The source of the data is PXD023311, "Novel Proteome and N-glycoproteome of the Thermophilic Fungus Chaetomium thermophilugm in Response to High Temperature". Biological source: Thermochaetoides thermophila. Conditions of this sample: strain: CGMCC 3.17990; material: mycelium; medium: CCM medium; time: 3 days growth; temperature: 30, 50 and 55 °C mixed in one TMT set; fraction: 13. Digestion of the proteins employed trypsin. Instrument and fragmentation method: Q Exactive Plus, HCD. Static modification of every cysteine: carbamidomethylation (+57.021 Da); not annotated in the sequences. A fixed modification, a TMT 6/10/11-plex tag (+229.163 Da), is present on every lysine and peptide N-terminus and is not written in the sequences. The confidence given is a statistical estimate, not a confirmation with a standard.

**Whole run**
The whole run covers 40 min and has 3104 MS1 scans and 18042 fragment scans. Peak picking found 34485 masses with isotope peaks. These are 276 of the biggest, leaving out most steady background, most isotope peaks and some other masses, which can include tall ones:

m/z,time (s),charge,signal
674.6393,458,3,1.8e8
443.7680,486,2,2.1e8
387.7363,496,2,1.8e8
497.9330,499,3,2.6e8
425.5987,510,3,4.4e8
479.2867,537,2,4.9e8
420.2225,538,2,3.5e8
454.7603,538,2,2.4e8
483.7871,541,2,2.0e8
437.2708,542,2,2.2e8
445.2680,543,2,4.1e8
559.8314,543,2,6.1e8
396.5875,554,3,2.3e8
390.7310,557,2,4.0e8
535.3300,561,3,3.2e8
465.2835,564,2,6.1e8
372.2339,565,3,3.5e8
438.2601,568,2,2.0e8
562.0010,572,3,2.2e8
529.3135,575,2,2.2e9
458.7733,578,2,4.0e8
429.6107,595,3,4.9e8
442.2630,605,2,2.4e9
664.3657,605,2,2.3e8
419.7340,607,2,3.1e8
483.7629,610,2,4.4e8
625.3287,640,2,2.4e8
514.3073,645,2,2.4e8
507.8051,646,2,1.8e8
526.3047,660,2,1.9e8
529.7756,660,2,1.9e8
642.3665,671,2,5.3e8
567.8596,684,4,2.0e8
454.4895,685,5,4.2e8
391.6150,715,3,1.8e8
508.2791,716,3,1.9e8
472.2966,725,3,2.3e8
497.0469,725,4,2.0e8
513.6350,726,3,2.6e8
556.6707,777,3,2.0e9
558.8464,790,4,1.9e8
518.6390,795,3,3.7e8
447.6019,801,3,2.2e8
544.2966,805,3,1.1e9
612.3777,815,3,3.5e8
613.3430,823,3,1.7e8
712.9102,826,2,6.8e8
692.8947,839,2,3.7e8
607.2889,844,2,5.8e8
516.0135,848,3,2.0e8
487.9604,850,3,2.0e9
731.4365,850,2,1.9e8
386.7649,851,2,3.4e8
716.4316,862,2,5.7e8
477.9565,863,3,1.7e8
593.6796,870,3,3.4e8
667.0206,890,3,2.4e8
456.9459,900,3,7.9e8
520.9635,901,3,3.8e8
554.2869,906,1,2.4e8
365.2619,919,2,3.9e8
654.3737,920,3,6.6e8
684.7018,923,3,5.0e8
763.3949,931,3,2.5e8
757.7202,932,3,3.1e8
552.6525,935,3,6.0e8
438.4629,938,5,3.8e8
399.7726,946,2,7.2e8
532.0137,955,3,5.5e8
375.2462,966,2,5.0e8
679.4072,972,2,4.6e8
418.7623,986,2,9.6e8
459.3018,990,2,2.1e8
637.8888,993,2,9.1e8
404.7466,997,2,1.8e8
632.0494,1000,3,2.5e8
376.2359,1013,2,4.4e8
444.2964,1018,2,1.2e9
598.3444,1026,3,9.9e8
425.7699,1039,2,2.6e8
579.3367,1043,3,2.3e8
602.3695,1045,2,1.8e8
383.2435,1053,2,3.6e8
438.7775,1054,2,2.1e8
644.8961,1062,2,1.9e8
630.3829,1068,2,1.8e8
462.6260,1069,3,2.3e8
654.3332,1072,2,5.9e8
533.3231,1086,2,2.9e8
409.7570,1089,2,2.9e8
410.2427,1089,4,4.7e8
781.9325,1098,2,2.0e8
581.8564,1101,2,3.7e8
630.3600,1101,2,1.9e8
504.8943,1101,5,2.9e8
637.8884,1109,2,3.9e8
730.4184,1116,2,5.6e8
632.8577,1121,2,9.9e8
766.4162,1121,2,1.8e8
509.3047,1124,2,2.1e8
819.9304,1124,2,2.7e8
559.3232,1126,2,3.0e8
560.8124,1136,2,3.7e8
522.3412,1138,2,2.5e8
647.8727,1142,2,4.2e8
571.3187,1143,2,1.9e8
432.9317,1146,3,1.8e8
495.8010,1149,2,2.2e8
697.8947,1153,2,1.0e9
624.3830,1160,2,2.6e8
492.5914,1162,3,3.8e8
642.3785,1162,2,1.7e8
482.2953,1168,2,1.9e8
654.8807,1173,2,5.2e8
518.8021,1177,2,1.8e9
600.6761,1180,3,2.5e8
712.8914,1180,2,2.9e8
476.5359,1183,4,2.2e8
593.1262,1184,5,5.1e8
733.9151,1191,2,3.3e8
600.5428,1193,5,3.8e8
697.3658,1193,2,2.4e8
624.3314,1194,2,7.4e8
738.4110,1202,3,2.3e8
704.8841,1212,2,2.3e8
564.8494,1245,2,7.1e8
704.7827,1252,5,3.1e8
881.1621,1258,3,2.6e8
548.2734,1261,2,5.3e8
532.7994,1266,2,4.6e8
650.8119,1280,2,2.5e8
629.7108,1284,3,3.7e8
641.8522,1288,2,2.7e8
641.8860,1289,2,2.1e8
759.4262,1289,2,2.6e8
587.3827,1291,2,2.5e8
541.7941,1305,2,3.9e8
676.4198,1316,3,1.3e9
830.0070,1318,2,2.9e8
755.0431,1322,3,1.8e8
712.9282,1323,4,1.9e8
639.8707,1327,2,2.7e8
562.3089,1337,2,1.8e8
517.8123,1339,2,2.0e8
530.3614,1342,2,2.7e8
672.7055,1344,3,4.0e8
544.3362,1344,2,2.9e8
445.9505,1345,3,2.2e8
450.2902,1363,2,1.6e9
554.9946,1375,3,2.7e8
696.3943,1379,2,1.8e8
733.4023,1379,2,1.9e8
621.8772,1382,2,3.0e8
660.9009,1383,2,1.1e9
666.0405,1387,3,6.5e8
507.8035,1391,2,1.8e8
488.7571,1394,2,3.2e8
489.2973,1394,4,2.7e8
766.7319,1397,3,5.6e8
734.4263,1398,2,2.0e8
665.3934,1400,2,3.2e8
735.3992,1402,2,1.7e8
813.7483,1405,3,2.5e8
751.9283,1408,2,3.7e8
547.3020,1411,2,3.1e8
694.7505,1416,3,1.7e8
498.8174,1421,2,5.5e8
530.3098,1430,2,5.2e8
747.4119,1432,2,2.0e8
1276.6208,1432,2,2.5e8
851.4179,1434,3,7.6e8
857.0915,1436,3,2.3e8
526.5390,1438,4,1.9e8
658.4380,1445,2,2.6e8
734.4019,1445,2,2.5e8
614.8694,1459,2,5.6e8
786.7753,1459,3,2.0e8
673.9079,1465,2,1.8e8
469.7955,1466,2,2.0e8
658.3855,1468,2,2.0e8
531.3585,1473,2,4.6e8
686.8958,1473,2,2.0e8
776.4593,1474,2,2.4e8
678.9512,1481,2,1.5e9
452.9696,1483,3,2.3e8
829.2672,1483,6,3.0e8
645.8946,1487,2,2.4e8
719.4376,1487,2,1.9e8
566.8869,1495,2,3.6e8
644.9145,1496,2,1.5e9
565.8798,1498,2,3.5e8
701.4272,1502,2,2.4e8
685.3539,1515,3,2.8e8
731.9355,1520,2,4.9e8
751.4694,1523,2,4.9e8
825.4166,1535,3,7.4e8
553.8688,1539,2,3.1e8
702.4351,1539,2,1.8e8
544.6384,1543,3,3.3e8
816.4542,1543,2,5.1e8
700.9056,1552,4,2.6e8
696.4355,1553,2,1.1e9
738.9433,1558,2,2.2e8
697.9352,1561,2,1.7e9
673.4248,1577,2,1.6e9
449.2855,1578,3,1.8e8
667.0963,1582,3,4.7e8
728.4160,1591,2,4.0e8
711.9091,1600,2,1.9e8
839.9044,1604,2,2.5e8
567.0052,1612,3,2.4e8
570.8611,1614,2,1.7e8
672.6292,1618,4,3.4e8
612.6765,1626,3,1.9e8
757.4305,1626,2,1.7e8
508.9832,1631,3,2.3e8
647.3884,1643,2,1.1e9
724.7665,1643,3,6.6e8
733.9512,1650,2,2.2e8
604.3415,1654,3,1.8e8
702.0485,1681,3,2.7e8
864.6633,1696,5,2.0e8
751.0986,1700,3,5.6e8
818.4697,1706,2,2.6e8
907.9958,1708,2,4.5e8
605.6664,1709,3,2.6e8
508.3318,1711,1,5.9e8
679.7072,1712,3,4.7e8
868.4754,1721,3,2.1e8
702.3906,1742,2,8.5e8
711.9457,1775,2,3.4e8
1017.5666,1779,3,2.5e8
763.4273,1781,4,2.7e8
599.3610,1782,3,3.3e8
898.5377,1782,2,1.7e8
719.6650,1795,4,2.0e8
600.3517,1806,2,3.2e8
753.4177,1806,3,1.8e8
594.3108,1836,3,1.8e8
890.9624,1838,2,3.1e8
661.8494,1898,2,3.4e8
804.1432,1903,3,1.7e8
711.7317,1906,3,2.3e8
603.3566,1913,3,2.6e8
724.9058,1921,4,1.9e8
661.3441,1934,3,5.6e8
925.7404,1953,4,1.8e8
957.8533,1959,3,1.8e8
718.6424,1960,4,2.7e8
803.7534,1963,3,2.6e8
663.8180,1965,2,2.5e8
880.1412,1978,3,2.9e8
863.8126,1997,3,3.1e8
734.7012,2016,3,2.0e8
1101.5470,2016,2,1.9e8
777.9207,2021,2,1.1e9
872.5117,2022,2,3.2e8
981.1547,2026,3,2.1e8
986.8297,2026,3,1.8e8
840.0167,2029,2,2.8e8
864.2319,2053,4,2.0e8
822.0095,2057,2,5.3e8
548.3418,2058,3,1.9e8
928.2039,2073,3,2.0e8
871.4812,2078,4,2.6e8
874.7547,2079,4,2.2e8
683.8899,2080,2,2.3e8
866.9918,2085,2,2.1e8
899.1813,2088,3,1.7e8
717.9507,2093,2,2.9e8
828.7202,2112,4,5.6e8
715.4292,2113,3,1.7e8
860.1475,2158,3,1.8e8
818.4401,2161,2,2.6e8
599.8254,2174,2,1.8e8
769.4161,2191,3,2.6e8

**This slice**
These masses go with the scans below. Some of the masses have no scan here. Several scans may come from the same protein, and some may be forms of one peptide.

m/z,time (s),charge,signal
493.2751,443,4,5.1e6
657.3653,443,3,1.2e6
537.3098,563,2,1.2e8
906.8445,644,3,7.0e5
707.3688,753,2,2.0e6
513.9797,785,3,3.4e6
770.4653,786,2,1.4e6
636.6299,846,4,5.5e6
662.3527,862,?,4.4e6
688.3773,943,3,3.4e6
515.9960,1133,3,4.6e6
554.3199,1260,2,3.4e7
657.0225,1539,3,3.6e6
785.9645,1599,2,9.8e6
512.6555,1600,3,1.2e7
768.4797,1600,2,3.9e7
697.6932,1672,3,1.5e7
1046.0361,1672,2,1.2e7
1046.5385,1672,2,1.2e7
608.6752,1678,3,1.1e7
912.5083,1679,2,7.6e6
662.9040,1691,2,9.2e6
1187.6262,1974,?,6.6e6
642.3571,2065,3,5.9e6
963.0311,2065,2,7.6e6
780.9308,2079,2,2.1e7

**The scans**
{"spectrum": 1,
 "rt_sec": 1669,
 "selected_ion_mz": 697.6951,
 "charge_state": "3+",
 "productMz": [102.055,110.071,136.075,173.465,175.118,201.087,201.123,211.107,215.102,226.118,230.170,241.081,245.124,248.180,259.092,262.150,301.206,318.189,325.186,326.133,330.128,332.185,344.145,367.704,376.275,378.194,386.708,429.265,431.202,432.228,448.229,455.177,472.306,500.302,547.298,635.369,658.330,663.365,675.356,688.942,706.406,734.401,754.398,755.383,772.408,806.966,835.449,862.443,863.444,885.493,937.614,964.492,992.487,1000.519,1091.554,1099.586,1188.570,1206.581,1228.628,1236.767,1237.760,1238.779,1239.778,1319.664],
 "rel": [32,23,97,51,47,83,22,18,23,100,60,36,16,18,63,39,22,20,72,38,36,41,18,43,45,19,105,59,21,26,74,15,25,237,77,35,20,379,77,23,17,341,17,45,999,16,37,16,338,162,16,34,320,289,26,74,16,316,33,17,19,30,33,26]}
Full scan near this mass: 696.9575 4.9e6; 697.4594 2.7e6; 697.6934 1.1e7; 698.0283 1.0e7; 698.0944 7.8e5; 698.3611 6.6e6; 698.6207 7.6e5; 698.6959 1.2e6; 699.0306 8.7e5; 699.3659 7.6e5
Suggested sequence: AQAYAEEVDIPQVWSR
How sure: confident, 99%
Next best: -
Ions assigned: 175.118 y(1) | 262.150 y(2) | 448.229 y(3) | 547.298 y(4) | 675.356 y(5) | 772.408 y(6) | 386.708 y(6)^2 | 885.493 y(7) | 1000.519 y(8) | 1099.586 y(9) | 1228.628 y(10) | 301.206 b(1) | 429.265 b(2) | 500.302 b(3) | 663.365 b(4) | 734.401 b(5) | 863.444 b(6) | 992.487 b(7) | 1091.554 b(8) | 1206.581 b(9) | 1319.664 b(10) | 245.124 y(2)-NH3 | 431.202 y(3)-NH3 | 658.330 y(5)-NH3 | 754.398 y(6)-H2O | 755.383 y(6)-NH3 | 378.194 y(6)-NH3^2 | 1188.570 b(9)-H2O | 472.306 a(3) | 635.369 a(4) | 706.406 a(5) | 835.449 a(6) | 964.492 a(7) | 201.087 internal-AE | 215.102 internal-VD | 226.118 internal-PQ | 241.081 internal-EE-H2O | 259.092 internal-EE | 325.186 internal-PQV | 326.133 internal-EVD-H2O | 330.128 internal-AEE | 344.145 internal-EVD | 102.055 E immonium | 136.075 Y immonium | 230.170 whole tag

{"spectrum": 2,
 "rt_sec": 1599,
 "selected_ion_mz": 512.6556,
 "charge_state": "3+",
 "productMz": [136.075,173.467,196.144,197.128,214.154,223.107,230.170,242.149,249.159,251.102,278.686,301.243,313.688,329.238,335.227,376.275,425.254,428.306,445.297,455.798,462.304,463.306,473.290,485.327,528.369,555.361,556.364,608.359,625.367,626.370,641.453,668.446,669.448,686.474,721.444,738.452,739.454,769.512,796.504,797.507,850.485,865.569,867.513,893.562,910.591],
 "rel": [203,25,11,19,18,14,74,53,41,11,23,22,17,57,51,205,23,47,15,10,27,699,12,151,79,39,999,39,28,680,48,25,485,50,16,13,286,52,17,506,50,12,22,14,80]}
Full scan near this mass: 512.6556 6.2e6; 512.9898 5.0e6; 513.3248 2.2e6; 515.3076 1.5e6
Suggested sequence: VVGALQLYSK
How sure: confident, 99%
Next best: -
Ions assigned: 376.275 y(1) | 463.306 y(2) | 626.370 y(3) | 313.688 y(3)^2 | 739.454 y(4) | 867.513 y(5) | 329.238 b(1) | 428.306 b(2) | 485.327 b(3) | 556.364 b(4) | 669.448 b(5) | 797.507 b(6) | 910.591 b(7) | 445.297 y(2)-H2O | 608.359 y(3)-H2O | 721.444 y(4)-H2O | 850.485 y(5)-NH3 | 425.254 y(5)-H2O^2 | 893.562 b(7)-NH3 | 301.243 a(1) | 528.369 a(4) | 641.453 a(5) | 769.512 a(6) | 214.154 internal-LQ-CO | 223.107 internal-YS-CO | 242.149 internal-LQ | 251.102 internal-YS | 136.075 Y immonium | 230.170 whole tag

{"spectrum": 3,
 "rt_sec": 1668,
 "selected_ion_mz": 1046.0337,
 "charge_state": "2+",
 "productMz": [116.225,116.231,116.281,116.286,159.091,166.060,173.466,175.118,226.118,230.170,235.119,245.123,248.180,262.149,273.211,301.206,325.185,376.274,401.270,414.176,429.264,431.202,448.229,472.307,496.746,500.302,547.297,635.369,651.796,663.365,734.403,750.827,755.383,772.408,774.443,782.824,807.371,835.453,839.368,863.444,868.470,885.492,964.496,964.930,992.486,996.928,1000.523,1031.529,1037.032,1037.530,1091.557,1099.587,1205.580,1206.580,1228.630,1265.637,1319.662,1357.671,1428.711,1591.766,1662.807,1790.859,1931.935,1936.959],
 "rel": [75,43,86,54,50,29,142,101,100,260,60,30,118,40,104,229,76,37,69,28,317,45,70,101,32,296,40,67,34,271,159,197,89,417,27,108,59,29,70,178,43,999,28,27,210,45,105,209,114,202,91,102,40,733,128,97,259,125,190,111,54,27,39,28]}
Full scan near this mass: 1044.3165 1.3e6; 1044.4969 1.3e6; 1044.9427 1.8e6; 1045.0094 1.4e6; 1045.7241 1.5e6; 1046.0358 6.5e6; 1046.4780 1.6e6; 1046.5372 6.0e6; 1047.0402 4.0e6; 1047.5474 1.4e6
Same neutral mass as scan 1, at another charge and at about the same time. Shared peaks include scan 1's y(2), y(3), y(4), y(6), y(7), y(8), y(9) and y(10).
Suggested sequence: AQAYAEEVDIPQVWSR
How sure: confident, 99%
Next best: -
Ions assigned: 175.118 y(1) | 262.149 y(2) | 448.229 y(3) | 547.297 y(4) | 772.408 y(6) | 885.492 y(7) | 1000.523 y(8) | 1099.587 y(9) | 1228.630 y(10) | 1357.671 y(11) | 1428.711 y(12) | 1591.766 y(13) | 1662.807 y(14) | 1790.859 y(15) | 301.206 b(1) | 429.264 b(2) | 500.302 b(3) | 663.365 b(4) | 734.403 b(5) | 863.444 b(6) | 992.486 b(7) | 1091.557 b(8) | 1206.580 b(9) | 1319.662 b(10) | 245.123 y(2)-NH3 | 431.202 y(3)-NH3 | 755.383 y(6)-NH3 | 868.470 y(7)-NH3 | 273.211 a(1) | 401.270 a(2) | 472.307 a(3) | 635.369 a(4) | 835.453 a(6) | 964.496 a(7) | 1037.032 precursor-H2O^2 | 1037.530 precursor-NH3^2 | 226.118 internal-PQ | 325.185 internal-PQV | 159.091 W immonium | 230.170 whole tag

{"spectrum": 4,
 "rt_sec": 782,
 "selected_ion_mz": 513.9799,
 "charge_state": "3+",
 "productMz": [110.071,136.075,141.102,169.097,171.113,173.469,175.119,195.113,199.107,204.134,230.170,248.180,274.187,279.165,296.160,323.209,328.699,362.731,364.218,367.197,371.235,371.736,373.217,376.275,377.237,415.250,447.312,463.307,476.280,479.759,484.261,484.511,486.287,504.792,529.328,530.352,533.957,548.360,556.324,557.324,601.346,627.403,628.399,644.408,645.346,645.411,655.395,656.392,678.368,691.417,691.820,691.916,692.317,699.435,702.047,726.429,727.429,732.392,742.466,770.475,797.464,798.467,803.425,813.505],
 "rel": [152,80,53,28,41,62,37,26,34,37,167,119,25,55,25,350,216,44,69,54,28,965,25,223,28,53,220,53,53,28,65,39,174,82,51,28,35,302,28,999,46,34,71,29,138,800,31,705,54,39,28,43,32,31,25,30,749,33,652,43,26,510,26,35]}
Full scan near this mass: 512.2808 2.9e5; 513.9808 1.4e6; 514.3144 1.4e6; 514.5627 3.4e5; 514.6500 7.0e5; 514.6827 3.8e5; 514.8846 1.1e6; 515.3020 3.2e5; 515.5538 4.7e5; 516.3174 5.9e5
Suggested sequence: GGAAAVAAPPTAK
How sure: confident, 99%
Next best: -
Ions assigned: 376.275 y(1) | 447.312 y(2) | 548.360 y(3) | 645.411 y(4) | 323.209 y(4)^2 | 742.466 y(5) | 371.736 y(5)^2 | 813.505 y(6) | 415.250 b(3) | 486.287 b(4) | 557.324 b(5) | 656.392 b(6) | 727.429 b(7) | 798.467 b(8) | 530.352 y(3)-H2O | 627.403 y(4)-H2O | 362.731 y(5)-H2O^2 | 529.328 a(5) | 628.399 a(6) | 699.435 a(7) | 770.475 a(8) | 141.102 internal-AP-CO | 169.097 internal-AP | 171.113 internal-AV | 195.113 internal-PP | 199.107 internal-PT | 296.160 internal-PPT | 367.197 internal-APPT | 230.170 whole tag

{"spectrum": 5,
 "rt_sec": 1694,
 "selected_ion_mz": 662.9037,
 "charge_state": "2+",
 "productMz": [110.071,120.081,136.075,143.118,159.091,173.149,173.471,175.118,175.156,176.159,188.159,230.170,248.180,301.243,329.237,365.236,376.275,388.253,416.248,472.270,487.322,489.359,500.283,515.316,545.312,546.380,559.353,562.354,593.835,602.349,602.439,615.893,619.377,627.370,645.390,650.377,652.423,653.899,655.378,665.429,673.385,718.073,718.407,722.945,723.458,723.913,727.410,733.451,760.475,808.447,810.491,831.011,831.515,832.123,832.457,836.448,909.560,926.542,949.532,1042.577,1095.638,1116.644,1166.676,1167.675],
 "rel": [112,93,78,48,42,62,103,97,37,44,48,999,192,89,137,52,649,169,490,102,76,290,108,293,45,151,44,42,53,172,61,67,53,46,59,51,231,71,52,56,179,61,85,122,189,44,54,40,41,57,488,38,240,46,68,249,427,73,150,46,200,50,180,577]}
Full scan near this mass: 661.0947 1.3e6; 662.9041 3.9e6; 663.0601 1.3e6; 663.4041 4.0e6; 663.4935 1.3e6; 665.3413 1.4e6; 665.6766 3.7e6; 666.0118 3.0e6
Suggested sequence: WVSAYLK
How sure: confident, 99%
Next best: -
Ions assigned: 376.275 y(1) | 489.359 y(2) | 652.423 y(3) | 723.458 y(4) | 810.491 y(5) | 909.560 y(6) | 416.248 b(1) | 515.316 b(2) | 602.349 b(3) | 673.385 b(4) | 836.448 b(5) | 949.532 b(6) | 655.378 b(4)-H2O | 388.253 a(1) | 487.322 a(2) | 645.390 a(4) | 653.899 precursor-H2O^2 | 136.075 Y immonium | 159.091 W immonium | 230.170 whole tag

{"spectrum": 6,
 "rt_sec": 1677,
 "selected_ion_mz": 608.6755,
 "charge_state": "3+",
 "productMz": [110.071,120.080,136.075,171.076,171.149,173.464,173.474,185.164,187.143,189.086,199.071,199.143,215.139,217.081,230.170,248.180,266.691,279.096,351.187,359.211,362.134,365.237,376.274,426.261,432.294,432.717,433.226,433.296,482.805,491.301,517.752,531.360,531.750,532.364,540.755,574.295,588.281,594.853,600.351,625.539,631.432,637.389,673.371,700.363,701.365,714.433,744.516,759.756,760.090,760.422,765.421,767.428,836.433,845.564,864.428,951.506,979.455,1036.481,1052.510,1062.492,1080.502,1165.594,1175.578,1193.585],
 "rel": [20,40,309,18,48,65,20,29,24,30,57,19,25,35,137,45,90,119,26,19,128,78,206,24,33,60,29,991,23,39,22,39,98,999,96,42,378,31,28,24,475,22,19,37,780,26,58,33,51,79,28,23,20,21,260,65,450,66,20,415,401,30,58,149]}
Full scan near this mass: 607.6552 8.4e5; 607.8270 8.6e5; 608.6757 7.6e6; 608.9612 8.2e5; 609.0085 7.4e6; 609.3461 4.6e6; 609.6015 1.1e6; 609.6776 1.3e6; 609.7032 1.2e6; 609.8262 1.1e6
Suggested sequence: ENDLYDTLVVGK
How sure: confident, 99%
Next best: -
Ions assigned: 376.274 y(1) | 433.296 y(2) | 532.364 y(3) | 631.432 y(4) | 744.516 y(5) | 845.564 y(6) | 359.211 b(1) | 588.281 b(3) | 701.365 b(4) | 864.428 b(5) | 979.455 b(6) | 1080.502 b(7) | 1193.585 b(8) | 1062.492 b(7)-H2O | 1175.578 b(8)-H2O | 673.371 a(4) | 836.433 a(5) | 1052.510 a(7) | 1165.594 a(8) | 171.149 internal-VV-CO | 187.143 internal-TL-CO | 189.086 internal-DT-CO | 199.071 internal-DT-H2O | 199.143 internal-VV | 215.139 internal-TL | 217.081 internal-DT | 279.096 internal-YD | 136.075 Y immonium | 230.170 whole tag

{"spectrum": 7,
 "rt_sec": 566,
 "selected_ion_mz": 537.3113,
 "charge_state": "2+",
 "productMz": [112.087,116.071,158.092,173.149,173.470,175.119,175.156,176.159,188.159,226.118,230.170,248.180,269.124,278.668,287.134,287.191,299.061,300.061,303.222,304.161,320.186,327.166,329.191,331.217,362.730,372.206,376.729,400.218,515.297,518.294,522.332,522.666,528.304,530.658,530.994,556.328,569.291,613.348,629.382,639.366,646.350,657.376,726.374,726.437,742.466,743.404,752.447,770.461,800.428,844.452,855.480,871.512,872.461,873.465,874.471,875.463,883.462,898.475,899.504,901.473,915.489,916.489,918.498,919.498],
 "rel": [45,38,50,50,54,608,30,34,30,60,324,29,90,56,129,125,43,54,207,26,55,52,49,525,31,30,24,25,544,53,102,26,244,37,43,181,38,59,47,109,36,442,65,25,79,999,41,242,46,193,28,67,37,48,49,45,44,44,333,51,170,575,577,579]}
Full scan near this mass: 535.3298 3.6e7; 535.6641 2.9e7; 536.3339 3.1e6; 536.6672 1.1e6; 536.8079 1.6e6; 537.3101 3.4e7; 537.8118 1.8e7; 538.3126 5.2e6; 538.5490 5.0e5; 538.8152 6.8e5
Suggested sequence: TPQTIER
How sure: fairly confident, 95%
Next best: -
Ions assigned: 175.119 y(1) | 304.161 y(2) | 518.294 y(4) | 646.350 y(5) | 743.404 y(6) | 372.206 y(6)^2 | 331.217 b(1) | 556.328 b(3) | 657.376 b(4) | 770.461 b(5) | 899.504 b(6) | 158.092 y(1)-NH3 | 287.134 y(2)-NH3 | 400.218 y(3)-NH3 | 726.374 y(6)-NH3 | 639.366 b(4)-H2O | 752.447 b(5)-H2O | 303.222 a(1) | 629.382 a(4) | 742.466 a(5) | 871.512 a(6) | 528.304 precursor-H2O^2 | 226.118 internal-PQ | 327.166 internal-PQT | 569.291 internal-PQTIE | 112.087 R-NH3 immonium | 230.170 whole tag

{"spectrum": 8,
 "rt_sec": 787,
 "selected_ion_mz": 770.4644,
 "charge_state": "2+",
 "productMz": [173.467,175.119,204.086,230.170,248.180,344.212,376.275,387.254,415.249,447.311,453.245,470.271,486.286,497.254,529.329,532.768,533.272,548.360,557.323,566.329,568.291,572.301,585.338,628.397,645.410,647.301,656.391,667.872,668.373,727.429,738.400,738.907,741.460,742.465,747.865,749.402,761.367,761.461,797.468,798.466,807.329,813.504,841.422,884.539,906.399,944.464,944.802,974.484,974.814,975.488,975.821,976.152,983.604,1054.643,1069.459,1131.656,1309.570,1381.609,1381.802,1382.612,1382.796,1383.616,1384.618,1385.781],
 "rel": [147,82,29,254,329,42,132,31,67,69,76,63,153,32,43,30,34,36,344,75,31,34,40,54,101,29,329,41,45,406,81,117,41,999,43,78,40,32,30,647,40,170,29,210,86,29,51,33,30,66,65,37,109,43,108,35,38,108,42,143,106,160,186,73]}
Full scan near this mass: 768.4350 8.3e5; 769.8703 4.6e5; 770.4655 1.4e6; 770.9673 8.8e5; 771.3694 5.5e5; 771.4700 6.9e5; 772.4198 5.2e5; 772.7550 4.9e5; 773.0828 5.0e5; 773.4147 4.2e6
Same neutral mass as scan 4, in a different charge state and at about the same time. Shared peaks include that scan's b(7), b(8), y(1), y(2), y(3), y(4), y(5) and y(6).
Suggested sequence: GGAAAVAAPPTAK
How sure: confident, 99%
Next best: -
Ions assigned: 376.275 y(1) | 447.311 y(2) | 548.360 y(3) | 645.410 y(4) | 742.465 y(5) | 813.504 y(6) | 884.539 y(7) | 983.604 y(8) | 1054.643 y(9) | 344.212 b(2) | 415.249 b(3) | 486.286 b(4) | 557.323 b(5) | 656.391 b(6) | 727.429 b(7) | 798.466 b(8) | 387.254 a(3) | 529.329 a(5) | 628.397 a(6) | 761.461 precursor-H2O^2 | 230.170 whole tag
Probable second peptide in the scan: CEQCVYPPTR [z=2] - 175.119 y(1) | 470.271 y(4) | 647.301 b(3) | 807.329 b(4) | 906.399 b(5) | 1069.459 b(6)

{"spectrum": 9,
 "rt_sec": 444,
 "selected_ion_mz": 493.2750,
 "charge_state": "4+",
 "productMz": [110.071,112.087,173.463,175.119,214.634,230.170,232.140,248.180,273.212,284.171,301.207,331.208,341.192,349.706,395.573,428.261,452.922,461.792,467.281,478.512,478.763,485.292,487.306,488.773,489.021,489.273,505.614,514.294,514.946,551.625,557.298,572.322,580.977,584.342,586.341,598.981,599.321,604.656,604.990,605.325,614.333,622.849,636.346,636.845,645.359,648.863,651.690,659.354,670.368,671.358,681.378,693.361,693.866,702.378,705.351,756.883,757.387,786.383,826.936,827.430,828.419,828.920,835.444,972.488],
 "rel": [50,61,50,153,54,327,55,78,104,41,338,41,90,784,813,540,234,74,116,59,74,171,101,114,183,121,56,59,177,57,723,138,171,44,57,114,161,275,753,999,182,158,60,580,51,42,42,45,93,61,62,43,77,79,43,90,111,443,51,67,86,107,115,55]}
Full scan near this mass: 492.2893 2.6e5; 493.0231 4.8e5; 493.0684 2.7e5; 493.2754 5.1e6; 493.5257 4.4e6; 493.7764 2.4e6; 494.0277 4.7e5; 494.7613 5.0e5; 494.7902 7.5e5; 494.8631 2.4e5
Suggested sequence: APSEGDKENRPVGR
How sure: confident, 99%
Next best: -
Ions assigned: 175.119 y(1) | 232.140 y(2) | 331.208 y(3) | 428.261 y(4) | 214.634 y(4)^2 | 349.706 y(6)^2 | 395.573 y(8)^3 | 452.922 y(10)^3 | 835.444 y(13)^2 | 557.298 y(13)^3 | 301.207 b(1) | 485.292 b(3) | 614.333 b(4) | 671.358 b(5) | 786.383 b(6) | 572.322 b(7)^2 | 636.845 b(8)^2 | 693.866 b(9)^2 | 514.946 b(10)^3 | 599.321 b(13)^3 | 284.171 y(5)-NH3^2 | 681.378 y(6)-NH3 | 341.192 y(6)-NH3^2 | 584.342 y(8)-NH3^2 | 670.368 y(10)-NH3^2 | 826.936 y(13)-NH3^2 | 467.281 b(3)-H2O | 273.212 a(1) | 586.341 a(4) | 488.773 precursor-H2O^4 | 489.021 precursor-NH3^4 | 487.306 internal-KE | 659.354 internal-EGDK | 112.087 R-NH3 immonium | 230.170 whole tag | 489.273 precursor-NH3^4 isotope

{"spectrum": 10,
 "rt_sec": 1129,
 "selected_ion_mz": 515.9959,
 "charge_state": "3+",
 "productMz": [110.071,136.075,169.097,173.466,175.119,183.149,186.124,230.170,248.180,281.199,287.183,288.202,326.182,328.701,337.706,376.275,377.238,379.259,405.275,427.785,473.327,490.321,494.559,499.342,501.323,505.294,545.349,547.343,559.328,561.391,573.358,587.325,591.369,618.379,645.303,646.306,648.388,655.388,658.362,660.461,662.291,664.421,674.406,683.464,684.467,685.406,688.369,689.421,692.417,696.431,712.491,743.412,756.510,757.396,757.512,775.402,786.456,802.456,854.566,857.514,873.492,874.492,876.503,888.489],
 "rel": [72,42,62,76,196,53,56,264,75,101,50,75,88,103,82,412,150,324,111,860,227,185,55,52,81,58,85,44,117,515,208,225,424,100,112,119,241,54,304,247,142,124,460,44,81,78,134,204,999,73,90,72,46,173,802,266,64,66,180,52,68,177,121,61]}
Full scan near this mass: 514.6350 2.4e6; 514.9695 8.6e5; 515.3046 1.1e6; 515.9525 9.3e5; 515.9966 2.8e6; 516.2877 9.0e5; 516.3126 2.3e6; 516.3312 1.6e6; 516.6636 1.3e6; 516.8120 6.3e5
Suggested sequence: not identified

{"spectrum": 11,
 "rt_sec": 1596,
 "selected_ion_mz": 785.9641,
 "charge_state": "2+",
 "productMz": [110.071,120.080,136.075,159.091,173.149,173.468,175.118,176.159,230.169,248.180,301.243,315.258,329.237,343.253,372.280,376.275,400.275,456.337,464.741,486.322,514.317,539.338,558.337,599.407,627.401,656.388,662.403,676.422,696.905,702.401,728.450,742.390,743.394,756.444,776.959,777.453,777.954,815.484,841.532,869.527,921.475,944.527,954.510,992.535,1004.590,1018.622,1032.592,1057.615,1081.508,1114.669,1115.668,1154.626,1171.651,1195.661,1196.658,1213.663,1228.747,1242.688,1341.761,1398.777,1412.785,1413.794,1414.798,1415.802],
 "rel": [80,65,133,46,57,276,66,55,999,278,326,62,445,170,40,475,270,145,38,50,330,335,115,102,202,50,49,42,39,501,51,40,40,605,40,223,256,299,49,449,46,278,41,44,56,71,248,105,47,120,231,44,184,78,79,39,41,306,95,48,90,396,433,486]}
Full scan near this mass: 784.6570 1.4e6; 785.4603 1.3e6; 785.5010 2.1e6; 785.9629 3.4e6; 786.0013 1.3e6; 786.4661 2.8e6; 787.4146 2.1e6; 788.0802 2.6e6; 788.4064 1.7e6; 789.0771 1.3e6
Suggested sequence: VANLEIYYK
How sure: confident, 99%
Next best: -
Ions assigned: 376.275 y(1) | 539.338 y(2) | 702.401 y(3) | 815.484 y(4) | 944.527 y(5) | 1057.615 y(6) | 1171.651 y(7) | 1242.688 y(8) | 329.237 b(1) | 400.275 b(2) | 514.317 b(3) | 627.401 b(4) | 756.444 b(5) | 869.527 b(6) | 1032.592 b(7) | 1195.661 b(8) | 1154.626 y(7)-NH3 | 301.243 a(1) | 372.280 a(2) | 486.322 a(3) | 599.407 a(4) | 728.450 a(5) | 841.532 a(6) | 1004.590 a(7) | 776.959 precursor-H2O^2 | 777.453 precursor-NH3^2 | 136.075 Y immonium | 230.169 whole tag | 777.954 precursor-NH3^2 isotope | 1196.658 b(8) isotope

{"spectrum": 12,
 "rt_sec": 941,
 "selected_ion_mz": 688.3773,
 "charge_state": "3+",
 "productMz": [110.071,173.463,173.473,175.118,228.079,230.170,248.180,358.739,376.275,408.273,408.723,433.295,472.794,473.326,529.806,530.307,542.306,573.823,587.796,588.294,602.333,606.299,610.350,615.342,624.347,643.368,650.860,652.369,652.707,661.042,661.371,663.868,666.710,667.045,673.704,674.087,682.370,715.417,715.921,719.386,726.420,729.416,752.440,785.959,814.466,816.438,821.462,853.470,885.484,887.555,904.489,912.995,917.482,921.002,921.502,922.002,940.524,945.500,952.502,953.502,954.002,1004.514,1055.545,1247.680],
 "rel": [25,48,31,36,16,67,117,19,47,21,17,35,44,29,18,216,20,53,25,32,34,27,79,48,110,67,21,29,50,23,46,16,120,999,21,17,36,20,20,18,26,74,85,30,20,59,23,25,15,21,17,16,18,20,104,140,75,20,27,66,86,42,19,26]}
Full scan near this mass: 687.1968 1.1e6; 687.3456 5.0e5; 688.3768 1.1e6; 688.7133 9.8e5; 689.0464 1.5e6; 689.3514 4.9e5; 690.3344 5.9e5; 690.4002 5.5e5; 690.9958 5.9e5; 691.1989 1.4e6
Suggested sequence: EKVEDSTPILGM[Oxidation]NR
How sure: confident, 99%
Next best: -
Ions assigned: 175.118 y(1) | 606.299 y(5) | 719.386 y(6) | 816.438 y(7) | 408.723 y(7)^2 | 917.482 y(8) | 1004.514 y(9) | 358.739 b(2)^2 | 408.273 b(3)^2 | 472.794 b(4)^2 | 530.307 b(5)^2 | 573.823 b(6)^2 | 1247.680 b(7) | 624.347 b(7)^2 | 729.416 b(9)^2 | 785.959 b(10)^2 | 814.466 b(11)^2 | 542.306 y(5)-CH4SO | 752.440 y(7)-CH4SO | 940.524 y(9)-CH4SO | 1055.545 y(10)-CH4SO | 615.342 b(7)-H2O^2 | 663.868 b(8)-H2O^2 | 667.045 precursor-CH4SO^3 | 682.370 precursor-H2O^3 | 230.170 whole tag

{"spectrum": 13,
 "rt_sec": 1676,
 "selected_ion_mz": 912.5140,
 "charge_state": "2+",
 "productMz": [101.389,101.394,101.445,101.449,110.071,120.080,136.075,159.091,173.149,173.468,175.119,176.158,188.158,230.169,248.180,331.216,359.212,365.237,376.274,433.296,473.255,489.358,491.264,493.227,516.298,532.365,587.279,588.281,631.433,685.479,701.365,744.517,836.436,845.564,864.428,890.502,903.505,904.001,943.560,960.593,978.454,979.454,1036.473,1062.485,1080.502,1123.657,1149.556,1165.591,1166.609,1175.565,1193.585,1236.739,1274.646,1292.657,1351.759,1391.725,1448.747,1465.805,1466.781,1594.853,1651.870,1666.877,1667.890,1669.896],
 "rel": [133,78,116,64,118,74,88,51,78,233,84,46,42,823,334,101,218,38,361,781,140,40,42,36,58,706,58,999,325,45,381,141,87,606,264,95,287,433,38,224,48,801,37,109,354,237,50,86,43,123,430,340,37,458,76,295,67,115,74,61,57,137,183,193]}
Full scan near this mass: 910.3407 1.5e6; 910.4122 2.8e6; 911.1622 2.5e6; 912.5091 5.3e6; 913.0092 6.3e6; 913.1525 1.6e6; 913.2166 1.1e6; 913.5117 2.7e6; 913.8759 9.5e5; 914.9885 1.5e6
Same neutral mass as scan 6, at another charge and at about the same time. Recurring here: scan 6's b(7), b(8), y(1), y(2), y(3), y(4), y(5) and y(6).
Suggested sequence: ENDLYDTLVVGK
How sure: confident, 99%
Next best: -
Ions assigned: 376.274 y(1) | 433.296 y(2) | 532.365 y(3) | 631.433 y(4) | 744.517 y(5) | 845.564 y(6) | 960.593 y(7) | 1123.657 y(8) | 1236.739 y(9) | 1351.759 y(10) | 1465.805 y(11) | 359.212 b(1) | 473.255 b(2) | 588.281 b(3) | 701.365 b(4) | 864.428 b(5) | 979.454 b(6) | 1080.502 b(7) | 1193.585 b(8) | 1292.657 b(9) | 1391.725 b(10) | 1448.747 b(11) | 943.560 y(7)-NH3 | 1062.485 b(7)-H2O | 1175.565 b(8)-H2O | 1274.646 b(9)-H2O | 331.216 a(1) | 836.436 a(5) | 1165.591 a(8) | 903.505 precursor-H2O^2 | 904.001 precursor-NH3^2 | 493.227 internal-LYDT | 136.075 Y immonium | 230.169 whole tag

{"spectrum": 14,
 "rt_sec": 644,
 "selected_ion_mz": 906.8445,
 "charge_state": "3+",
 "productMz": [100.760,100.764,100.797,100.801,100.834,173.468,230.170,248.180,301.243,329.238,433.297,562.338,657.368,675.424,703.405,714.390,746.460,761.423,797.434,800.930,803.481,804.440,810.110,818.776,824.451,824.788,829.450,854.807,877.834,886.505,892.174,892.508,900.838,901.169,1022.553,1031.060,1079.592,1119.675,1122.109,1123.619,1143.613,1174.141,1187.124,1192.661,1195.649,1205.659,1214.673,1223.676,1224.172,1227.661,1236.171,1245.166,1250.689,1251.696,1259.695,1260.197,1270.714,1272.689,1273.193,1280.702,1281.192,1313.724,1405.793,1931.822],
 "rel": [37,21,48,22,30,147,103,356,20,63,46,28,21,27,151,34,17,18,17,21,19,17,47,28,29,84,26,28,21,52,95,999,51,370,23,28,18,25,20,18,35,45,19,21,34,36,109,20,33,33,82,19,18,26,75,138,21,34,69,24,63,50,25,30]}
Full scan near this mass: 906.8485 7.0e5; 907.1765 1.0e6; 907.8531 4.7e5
Suggested sequence: no confident match

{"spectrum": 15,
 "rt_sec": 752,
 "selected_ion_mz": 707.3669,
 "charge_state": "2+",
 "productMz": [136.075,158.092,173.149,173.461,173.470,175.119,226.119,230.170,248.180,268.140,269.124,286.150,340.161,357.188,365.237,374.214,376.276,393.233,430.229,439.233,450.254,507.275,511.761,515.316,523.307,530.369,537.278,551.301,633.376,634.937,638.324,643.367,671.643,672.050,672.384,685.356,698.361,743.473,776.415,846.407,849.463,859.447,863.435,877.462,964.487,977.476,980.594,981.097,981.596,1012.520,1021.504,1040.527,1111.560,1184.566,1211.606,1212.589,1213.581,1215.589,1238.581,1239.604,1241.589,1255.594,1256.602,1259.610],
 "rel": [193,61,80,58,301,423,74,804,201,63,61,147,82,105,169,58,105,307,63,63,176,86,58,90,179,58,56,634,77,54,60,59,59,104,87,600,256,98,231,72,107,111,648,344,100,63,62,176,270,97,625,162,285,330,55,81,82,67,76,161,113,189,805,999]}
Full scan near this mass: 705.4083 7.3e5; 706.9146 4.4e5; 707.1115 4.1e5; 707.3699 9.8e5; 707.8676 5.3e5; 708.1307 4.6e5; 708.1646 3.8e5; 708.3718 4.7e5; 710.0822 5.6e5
Suggested sequence: YGTPQTYAQR
How sure: confident, 99%
Next best: -
Ions assigned: 175.119 y(1) | 374.214 y(3) | 537.278 y(4) | 638.324 y(5) | 863.435 y(7) | 964.487 y(8) | 1021.504 y(9) | 393.233 b(1) | 450.254 b(2) | 551.301 b(3) | 776.415 b(5) | 877.462 b(6) | 1040.527 b(7) | 1111.560 b(8) | 158.092 y(1)-NH3 | 286.150 y(2)-NH3 | 357.188 y(3)-NH3 | 846.407 y(7)-NH3 | 859.447 b(6)-H2O | 365.237 a(1) | 523.307 a(3) | 849.463 a(6) | 698.361 precursor-H2O^2 | 226.119 internal-PQ | 136.075 Y immonium | 230.170 whole tag

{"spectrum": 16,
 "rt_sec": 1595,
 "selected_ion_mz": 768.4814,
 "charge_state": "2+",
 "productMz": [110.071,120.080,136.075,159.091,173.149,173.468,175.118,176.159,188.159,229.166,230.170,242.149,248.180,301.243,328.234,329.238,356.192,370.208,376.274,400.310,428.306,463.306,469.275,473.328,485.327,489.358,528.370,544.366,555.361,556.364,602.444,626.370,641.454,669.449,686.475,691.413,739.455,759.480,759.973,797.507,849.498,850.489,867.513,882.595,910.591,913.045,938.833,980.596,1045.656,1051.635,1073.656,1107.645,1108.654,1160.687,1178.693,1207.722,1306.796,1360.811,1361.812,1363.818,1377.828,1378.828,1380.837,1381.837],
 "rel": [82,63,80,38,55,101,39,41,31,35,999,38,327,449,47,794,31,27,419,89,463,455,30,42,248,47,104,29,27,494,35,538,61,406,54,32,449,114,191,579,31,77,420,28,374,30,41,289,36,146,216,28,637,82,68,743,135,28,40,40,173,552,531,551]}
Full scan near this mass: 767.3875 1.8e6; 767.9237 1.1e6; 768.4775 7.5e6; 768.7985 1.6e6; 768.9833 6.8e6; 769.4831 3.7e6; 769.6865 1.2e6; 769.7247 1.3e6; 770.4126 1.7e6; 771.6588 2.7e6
The same neutral mass as scan 2, in a different charge state and at about the same time. The peaks in common include scan 2's b(5), b(6), b(7), y(1), y(2), y(3), y(4) and y(5).
Suggested sequence: VVGALQLYSK
How sure: confident, 99%
Next best: -
Ions assigned: 376.274 y(1) | 463.306 y(2) | 626.370 y(3) | 739.455 y(4) | 867.513 y(5) | 980.596 y(6) | 1051.635 y(7) | 1108.654 y(8) | 1207.722 y(9) | 329.238 b(1) | 428.306 b(2) | 485.327 b(3) | 556.364 b(4) | 669.449 b(5) | 797.507 b(6) | 910.591 b(7) | 1073.656 b(8) | 1160.687 b(9) | 849.498 y(5)-H2O | 850.489 y(5)-NH3 | 301.243 a(1) | 400.310 a(2) | 528.370 a(4) | 641.454 a(5) | 882.595 a(7) | 1045.656 a(8) | 759.480 precursor-H2O^2 | 759.973 precursor-NH3^2 | 242.149 internal-LQ | 370.208 internal-GALQ | 136.075 Y immonium | 230.170 whole tag

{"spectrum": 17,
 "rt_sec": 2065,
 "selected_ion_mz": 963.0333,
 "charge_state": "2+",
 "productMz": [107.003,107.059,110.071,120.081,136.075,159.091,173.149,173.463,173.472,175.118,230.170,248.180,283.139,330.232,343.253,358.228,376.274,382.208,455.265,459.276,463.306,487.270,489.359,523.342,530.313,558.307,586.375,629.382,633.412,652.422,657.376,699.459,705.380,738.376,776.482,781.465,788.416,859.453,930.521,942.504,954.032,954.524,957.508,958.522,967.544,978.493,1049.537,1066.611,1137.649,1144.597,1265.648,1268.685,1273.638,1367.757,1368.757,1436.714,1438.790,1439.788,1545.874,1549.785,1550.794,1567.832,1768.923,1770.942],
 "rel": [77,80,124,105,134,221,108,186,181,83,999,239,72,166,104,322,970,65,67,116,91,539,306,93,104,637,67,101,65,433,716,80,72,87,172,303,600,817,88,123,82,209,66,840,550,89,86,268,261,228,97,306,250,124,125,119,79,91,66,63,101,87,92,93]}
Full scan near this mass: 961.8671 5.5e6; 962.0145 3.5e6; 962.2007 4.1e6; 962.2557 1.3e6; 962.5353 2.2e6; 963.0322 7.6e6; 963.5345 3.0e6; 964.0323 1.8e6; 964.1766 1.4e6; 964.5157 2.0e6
Suggested sequence: QEAVMAVWEYIK
How sure: confident, 99%
Next best: -
Ions assigned: 376.274 y(1) | 489.359 y(2) | 652.422 y(3) | 781.465 y(4) | 967.544 y(5) | 1066.611 y(6) | 1137.649 y(7) | 1268.685 y(8) | 1367.757 y(9) | 1438.790 y(10) | 1567.832 y(11) | 358.228 b(1) | 487.270 b(2) | 558.307 b(3) | 657.376 b(4) | 788.416 b(5) | 859.453 b(6) | 958.522 b(7) | 1144.597 b(8) | 1273.638 b(9) | 1436.714 b(10) | 1549.785 b(11) | 330.232 a(1) | 459.276 a(2) | 530.313 a(3) | 629.382 a(4) | 930.521 a(7) | 954.032 precursor-H2O^2 | 954.524 precursor-NH3^2 | 136.075 Y immonium | 159.091 W immonium | 230.170 whole tag | 1368.757 y(9) isotope | 1439.788 y(10) isotope | 1550.794 b(11) isotope

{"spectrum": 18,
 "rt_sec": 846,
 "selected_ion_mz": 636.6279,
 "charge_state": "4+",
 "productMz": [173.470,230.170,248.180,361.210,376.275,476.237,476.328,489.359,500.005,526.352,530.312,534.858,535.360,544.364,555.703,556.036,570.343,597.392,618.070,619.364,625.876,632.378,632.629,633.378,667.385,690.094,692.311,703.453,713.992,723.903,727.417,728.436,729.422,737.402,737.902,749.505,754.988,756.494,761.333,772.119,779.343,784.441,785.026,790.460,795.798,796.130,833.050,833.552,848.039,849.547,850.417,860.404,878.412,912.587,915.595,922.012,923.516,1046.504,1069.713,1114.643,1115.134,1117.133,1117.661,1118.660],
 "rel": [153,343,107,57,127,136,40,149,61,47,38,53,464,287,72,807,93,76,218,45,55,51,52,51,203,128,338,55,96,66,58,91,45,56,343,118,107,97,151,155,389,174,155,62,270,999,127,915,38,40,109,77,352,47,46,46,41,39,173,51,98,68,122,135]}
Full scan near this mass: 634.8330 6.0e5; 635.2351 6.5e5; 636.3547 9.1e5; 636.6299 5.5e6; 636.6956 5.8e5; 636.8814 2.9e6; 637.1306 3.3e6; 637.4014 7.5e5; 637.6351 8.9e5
Suggested sequence: MDTDSVPAAKPAKPAK
How sure: confident, 99%
Next best: -
Ions assigned: 376.275 y(1) | 544.364 y(3) | 1069.713 y(6) | 535.360 y(6)^2 | 713.992 y(7)^2 | 476.328 y(7)^3 | 749.505 y(8)^2 | 500.005 y(8)^3 | 785.026 y(9)^2 | 833.552 y(10)^2 | 556.036 y(10)^3 | 618.070 y(12)^3 | 690.094 y(14)^3 | 728.436 y(15)^3 | 361.210 b(1) | 476.237 b(2) | 692.311 b(4) | 779.343 b(5) | 878.412 b(6) | 1046.504 b(8) | 737.902 b(10)^2 | 667.385 b(13)^3 | 526.352 y(3)-H2O | 761.333 b(5)-H2O | 860.404 b(6)-H2O | 850.417 a(6) | 632.378 precursor-NH3^4 | 597.392 internal-PAAK | 230.170 whole tag | 632.629 precursor-NH3^4 isotope

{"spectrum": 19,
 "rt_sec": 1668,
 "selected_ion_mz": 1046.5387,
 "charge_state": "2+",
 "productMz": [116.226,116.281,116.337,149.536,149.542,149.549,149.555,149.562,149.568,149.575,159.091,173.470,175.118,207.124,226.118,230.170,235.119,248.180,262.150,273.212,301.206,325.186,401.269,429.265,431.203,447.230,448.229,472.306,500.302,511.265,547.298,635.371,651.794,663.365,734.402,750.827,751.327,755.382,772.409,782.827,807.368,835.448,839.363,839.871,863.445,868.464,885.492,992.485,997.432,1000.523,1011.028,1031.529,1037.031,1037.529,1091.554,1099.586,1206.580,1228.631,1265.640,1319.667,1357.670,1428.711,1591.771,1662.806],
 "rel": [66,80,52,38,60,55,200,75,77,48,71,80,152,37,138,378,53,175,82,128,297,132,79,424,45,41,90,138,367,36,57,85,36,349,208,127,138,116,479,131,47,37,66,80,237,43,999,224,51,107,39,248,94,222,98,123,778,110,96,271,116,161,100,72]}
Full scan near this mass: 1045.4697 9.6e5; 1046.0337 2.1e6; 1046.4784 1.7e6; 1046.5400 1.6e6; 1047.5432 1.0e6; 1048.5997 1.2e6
Suggested sequence: AQAYAEEVDIPQVWSR with an M+1 precursor
How sure: confident, 99%
Next best: -
Ions assigned: 175.118 y(1) | 262.150 y(2) | 448.229 y(3) | 547.298 y(4) | 772.409 y(6) | 885.492 y(7) | 1000.523 y(8) | 1099.586 y(9) | 1228.631 y(10) | 1357.670 y(11) | 1428.711 y(12) | 1591.771 y(13) | 1662.806 y(14) | 301.206 b(1) | 429.265 b(2) | 500.302 b(3) | 663.365 b(4) | 734.402 b(5) | 863.445 b(6) | 992.485 b(7) | 1091.554 b(8) | 1206.580 b(9) | 1319.667 b(10) | 431.203 y(3)-NH3 | 755.382 y(6)-NH3 | 868.464 y(7)-NH3 | 273.212 a(1) | 401.269 a(2) | 472.306 a(3) | 635.371 a(4) | 835.448 a(6) | 1037.031 precursor-H2O^2 | 1037.529 precursor-NH3^2 | 226.118 internal-PQ | 325.186 internal-PQV | 511.265 internal-PQVW | 159.091 W immonium | 230.170 whole tag

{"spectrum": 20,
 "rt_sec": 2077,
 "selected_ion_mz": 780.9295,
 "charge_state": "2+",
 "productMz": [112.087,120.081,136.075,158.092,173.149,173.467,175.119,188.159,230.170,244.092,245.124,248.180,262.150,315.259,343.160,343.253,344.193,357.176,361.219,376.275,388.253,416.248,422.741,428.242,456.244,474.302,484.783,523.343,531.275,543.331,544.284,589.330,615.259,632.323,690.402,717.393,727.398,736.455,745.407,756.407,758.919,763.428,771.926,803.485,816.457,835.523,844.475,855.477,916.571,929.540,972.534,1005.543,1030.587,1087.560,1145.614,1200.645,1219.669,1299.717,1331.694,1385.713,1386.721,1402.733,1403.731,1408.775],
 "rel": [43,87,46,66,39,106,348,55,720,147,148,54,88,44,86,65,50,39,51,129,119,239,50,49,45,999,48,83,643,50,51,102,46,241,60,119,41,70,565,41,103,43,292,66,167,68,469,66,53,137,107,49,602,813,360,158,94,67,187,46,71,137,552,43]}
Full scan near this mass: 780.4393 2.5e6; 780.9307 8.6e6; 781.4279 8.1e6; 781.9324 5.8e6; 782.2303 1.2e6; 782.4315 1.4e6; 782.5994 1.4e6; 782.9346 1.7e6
Suggested sequence: WDTLVQDLVSR
How sure: confident, 99%
Next best: -
Ions assigned: 175.119 y(1) | 262.150 y(2) | 361.219 y(3) | 474.302 y(4) | 589.330 y(5) | 717.393 y(6) | 816.457 y(7) | 929.540 y(8) | 1030.587 y(9) | 1145.614 y(10) | 416.248 b(1) | 531.275 b(2) | 632.323 b(3) | 745.407 b(4) | 844.475 b(5) | 972.534 b(6) | 1087.560 b(7) | 1200.645 b(8) | 1299.717 b(9) | 158.092 y(1)-NH3 | 245.124 y(2)-NH3 | 344.193 y(3)-NH3 | 727.398 b(4)-H2O | 388.253 a(1) | 771.926 precursor-H2O^2 | 244.092 internal-QD | 343.160 internal-VQD | 357.176 internal-QDL | 456.244 internal-LVQD | 112.087 R-NH3 immonium | 230.170 whole tag

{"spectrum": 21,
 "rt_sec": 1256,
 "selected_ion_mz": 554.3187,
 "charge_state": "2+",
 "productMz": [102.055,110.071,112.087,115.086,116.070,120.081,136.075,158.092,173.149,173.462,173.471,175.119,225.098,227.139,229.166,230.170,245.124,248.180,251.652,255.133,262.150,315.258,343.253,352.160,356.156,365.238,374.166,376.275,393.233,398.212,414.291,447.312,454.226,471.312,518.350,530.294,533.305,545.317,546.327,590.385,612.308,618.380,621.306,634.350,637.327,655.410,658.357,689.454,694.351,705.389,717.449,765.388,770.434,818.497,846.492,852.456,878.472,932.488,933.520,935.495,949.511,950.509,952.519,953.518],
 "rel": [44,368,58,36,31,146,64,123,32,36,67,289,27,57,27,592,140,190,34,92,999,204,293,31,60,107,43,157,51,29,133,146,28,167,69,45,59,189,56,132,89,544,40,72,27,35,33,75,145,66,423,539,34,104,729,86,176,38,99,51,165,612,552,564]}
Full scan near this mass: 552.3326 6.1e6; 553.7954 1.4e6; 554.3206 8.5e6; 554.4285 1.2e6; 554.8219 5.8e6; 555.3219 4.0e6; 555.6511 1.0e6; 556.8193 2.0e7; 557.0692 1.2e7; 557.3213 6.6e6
Suggested sequence: IAGFVESR
How sure: confident, 99%
Next best: -
Ions assigned: 175.119 y(1) | 262.150 y(2) | 637.327 y(5) | 694.351 y(6) | 765.388 y(7) | 343.253 b(1) | 414.291 b(2) | 471.312 b(3) | 618.380 b(4) | 717.449 b(5) | 846.492 b(6) | 933.520 b(7) | 158.092 y(1)-NH3 | 245.124 y(2)-NH3 | 374.166 y(3)-NH3 | 315.258 a(1) | 590.385 a(4) | 689.454 a(5) | 818.497 a(6) | 545.317 precursor-H2O^2 | 102.055 E immonium | 112.087 R-NH3 immonium | 120.081 F immonium | 230.170 whole tag

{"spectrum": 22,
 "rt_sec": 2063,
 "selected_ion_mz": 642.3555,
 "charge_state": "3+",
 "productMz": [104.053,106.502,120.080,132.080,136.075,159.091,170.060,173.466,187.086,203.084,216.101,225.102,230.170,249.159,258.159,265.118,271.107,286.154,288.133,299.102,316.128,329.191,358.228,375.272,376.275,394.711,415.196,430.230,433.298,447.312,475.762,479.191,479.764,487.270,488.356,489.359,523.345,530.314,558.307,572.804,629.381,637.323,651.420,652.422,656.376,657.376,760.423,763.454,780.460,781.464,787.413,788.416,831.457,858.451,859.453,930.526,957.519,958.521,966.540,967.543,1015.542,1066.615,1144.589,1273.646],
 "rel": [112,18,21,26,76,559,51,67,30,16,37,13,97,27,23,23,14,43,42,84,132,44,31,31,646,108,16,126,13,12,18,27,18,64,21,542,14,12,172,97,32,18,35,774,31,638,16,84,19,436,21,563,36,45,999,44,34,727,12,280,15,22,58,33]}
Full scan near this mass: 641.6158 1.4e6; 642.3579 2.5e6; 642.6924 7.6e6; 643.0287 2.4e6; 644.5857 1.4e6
Same neutral mass as scan 17, at another charge and at about the same time. The peaks in common include that scan's b(7), b(9), y(1), y(2), y(3), y(4), y(5) and y(6).
Suggested sequence: QEAVMAVWEYIK
How sure: confident, 99%
Next best: -
Ions assigned: 376.275 y(1) | 489.359 y(2) | 652.422 y(3) | 781.464 y(4) | 967.543 y(5) | 1066.615 y(6) | 358.228 b(1) | 487.270 b(2) | 558.307 b(3) | 657.376 b(4) | 788.416 b(5) | 859.453 b(6) | 958.521 b(7) | 1273.646 b(9) | 763.454 y(4)-H2O | 475.762 y(5)-NH3^2 | 530.314 a(3) | 629.381 a(4) | 760.423 a(5) | 831.457 a(6) | 930.526 a(7) | 203.084 internal-MA | 258.159 internal-VW-CO | 286.154 internal-VW | 288.133 internal-WE-CO | 316.128 internal-WE | 415.196 internal-VWE | 479.191 internal-WEY | 104.053 M immonium | 136.075 Y immonium | 159.091 W immonium | 230.170 whole tag

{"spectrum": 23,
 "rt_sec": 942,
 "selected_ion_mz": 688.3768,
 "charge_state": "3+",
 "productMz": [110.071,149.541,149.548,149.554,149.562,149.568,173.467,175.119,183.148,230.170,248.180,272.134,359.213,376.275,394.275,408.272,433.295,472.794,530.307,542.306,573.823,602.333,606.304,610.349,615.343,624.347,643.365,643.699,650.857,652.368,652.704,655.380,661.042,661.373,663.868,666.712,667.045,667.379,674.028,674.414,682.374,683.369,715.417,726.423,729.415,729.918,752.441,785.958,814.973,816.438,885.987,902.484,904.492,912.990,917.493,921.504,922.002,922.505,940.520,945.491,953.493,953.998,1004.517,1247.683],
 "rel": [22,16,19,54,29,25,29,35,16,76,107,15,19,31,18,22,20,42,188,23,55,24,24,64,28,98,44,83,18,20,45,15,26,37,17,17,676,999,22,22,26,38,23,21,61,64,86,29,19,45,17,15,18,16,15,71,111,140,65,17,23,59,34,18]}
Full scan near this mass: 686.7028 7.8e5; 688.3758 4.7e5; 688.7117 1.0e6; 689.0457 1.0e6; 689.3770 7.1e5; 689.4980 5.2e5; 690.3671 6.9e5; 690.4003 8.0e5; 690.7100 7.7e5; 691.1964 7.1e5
The same precursor as scan 12 and at about the same time. Recurring here: scan 12's b(7)^2, b(9)^2, b(10)^2, y(1), y(5), y(7), y(8) and y(9).
Suggested sequence: EKVEDSTPILGM[Oxidation]NR
How sure: confident, 99%
Next best: -
Ions assigned: 175.119 y(1) | 606.304 y(5) | 816.438 y(7) | 917.493 y(8) | 1004.517 y(9) | 359.213 b(1) | 408.272 b(3)^2 | 472.794 b(4)^2 | 530.307 b(5)^2 | 573.823 b(6)^2 | 1247.683 b(7) | 624.347 b(7)^2 | 729.415 b(9)^2 | 785.958 b(10)^2 | 272.134 y(2)-NH3 | 542.306 y(5)-CH4SO | 752.441 y(7)-CH4SO | 940.520 y(9)-CH4SO | 615.343 b(7)-H2O^2 | 663.868 b(8)-H2O^2 | 667.045 precursor-CH4SO^3 | 682.374 precursor-H2O^3 | 230.170 whole tag | 667.379 precursor-CH4SO^3 isotope | 729.918 b(9)^2 isotope

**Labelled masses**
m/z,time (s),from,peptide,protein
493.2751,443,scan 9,APSEGDKENRPVGR,Uncharacterized protein (G0RYX0)
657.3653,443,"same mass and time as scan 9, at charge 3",APSEGDKENRPVGR,Uncharacterized protein (G0RYX0)
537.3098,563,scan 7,TPQTIER,Clathrin heavy chain (G0SHQ1)
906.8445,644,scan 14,unknown,-
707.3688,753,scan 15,YGTPQTYAQR,Uncharacterized protein (G0RYX0)
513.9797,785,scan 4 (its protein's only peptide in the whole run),GGAAAVAAPPTAK,Mitochondrial thiamine pyrophosphate carrier 1 (G0S5J9) (rests on one peptide)
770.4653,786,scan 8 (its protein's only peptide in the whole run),GGAAAVAAPPTAK,Mitochondrial thiamine pyrophosphate carrier 1 (G0S5J9) (rests on one peptide)
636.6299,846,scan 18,MDTDSVPAAKPAKPAK,DM2 domain-containing protein (G0RYN3)
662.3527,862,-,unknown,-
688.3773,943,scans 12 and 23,EKVEDSTPILGM[Oxidation]NR,Clathrin heavy chain (G0SHQ1)
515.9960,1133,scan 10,unknown,-
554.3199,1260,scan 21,IAGFVESR,Importin N-terminal domain-containing protein (G0SFF4)
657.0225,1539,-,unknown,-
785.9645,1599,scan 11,VANLEIYYK,Clathrin heavy chain (G0SHQ1)
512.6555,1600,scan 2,VVGALQLYSK,Clathrin heavy chain (G0SHQ1)
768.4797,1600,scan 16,VVGALQLYSK,Clathrin heavy chain (G0SHQ1)
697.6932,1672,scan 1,AQAYAEEVDIPQVWSR,Clathrin heavy chain (G0SHQ1)
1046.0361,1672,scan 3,AQAYAEEVDIPQVWSR,Clathrin heavy chain (G0SHQ1)
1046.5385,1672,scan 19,AQAYAEEVDIPQVWSR with an M+1 precursor,Clathrin heavy chain (G0SHQ1)
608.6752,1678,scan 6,ENDLYDTLVVGK,Clathrin heavy chain (G0SHQ1)
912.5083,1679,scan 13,ENDLYDTLVVGK,Clathrin heavy chain (G0SHQ1)
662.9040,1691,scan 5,WVSAYLK,Importin N-terminal domain-containing protein (G0SFF4)
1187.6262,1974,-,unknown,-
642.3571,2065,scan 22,QEAVMAVWEYIK,DM2 domain-containing protein (G0RYN3)
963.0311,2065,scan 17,QEAVMAVWEYIK,DM2 domain-containing protein (G0RYN3)
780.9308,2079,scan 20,WDTLVQDLVSR,Importin N-terminal domain-containing protein (G0SFF4)

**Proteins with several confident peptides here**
- Scans 1, 2, 3, 6, 7, 11, 12, 13, 16, 19 and 23: 6 peptides of Clathrin heavy chain (CTHT_0072960, G0SHQ1, Chaetomium thermophilum). These scans cover residues 182-191, 397-403, 904-915, 1103-1118, 1406-1414 and 1636-1649 of its 1682 residues.
- Scans 5, 20 and 21: 3 peptides of Importin N-terminal domain-containing protein (CTHT_0061850, G0SFF4, Chaetomium thermophilum). These scans cover residues 122-132, 921-927 and 937-944 of its 958 residues.
- Scans 9 and 15: 2 peptides of Uncharacterized protein (CTHT_0000870, G0RYX0, Chaetomium thermophilum). These scans cover residues 273-282 and 1131-1144 of its 1240 residues.
- Scans 17, 18 and 22: 2 peptides of DM2 domain-containing protein (CTHT_0007300, G0RYN3, Chaetomium thermophilum). These scans cover residues 193-208 and 315-326 of its 539 residues.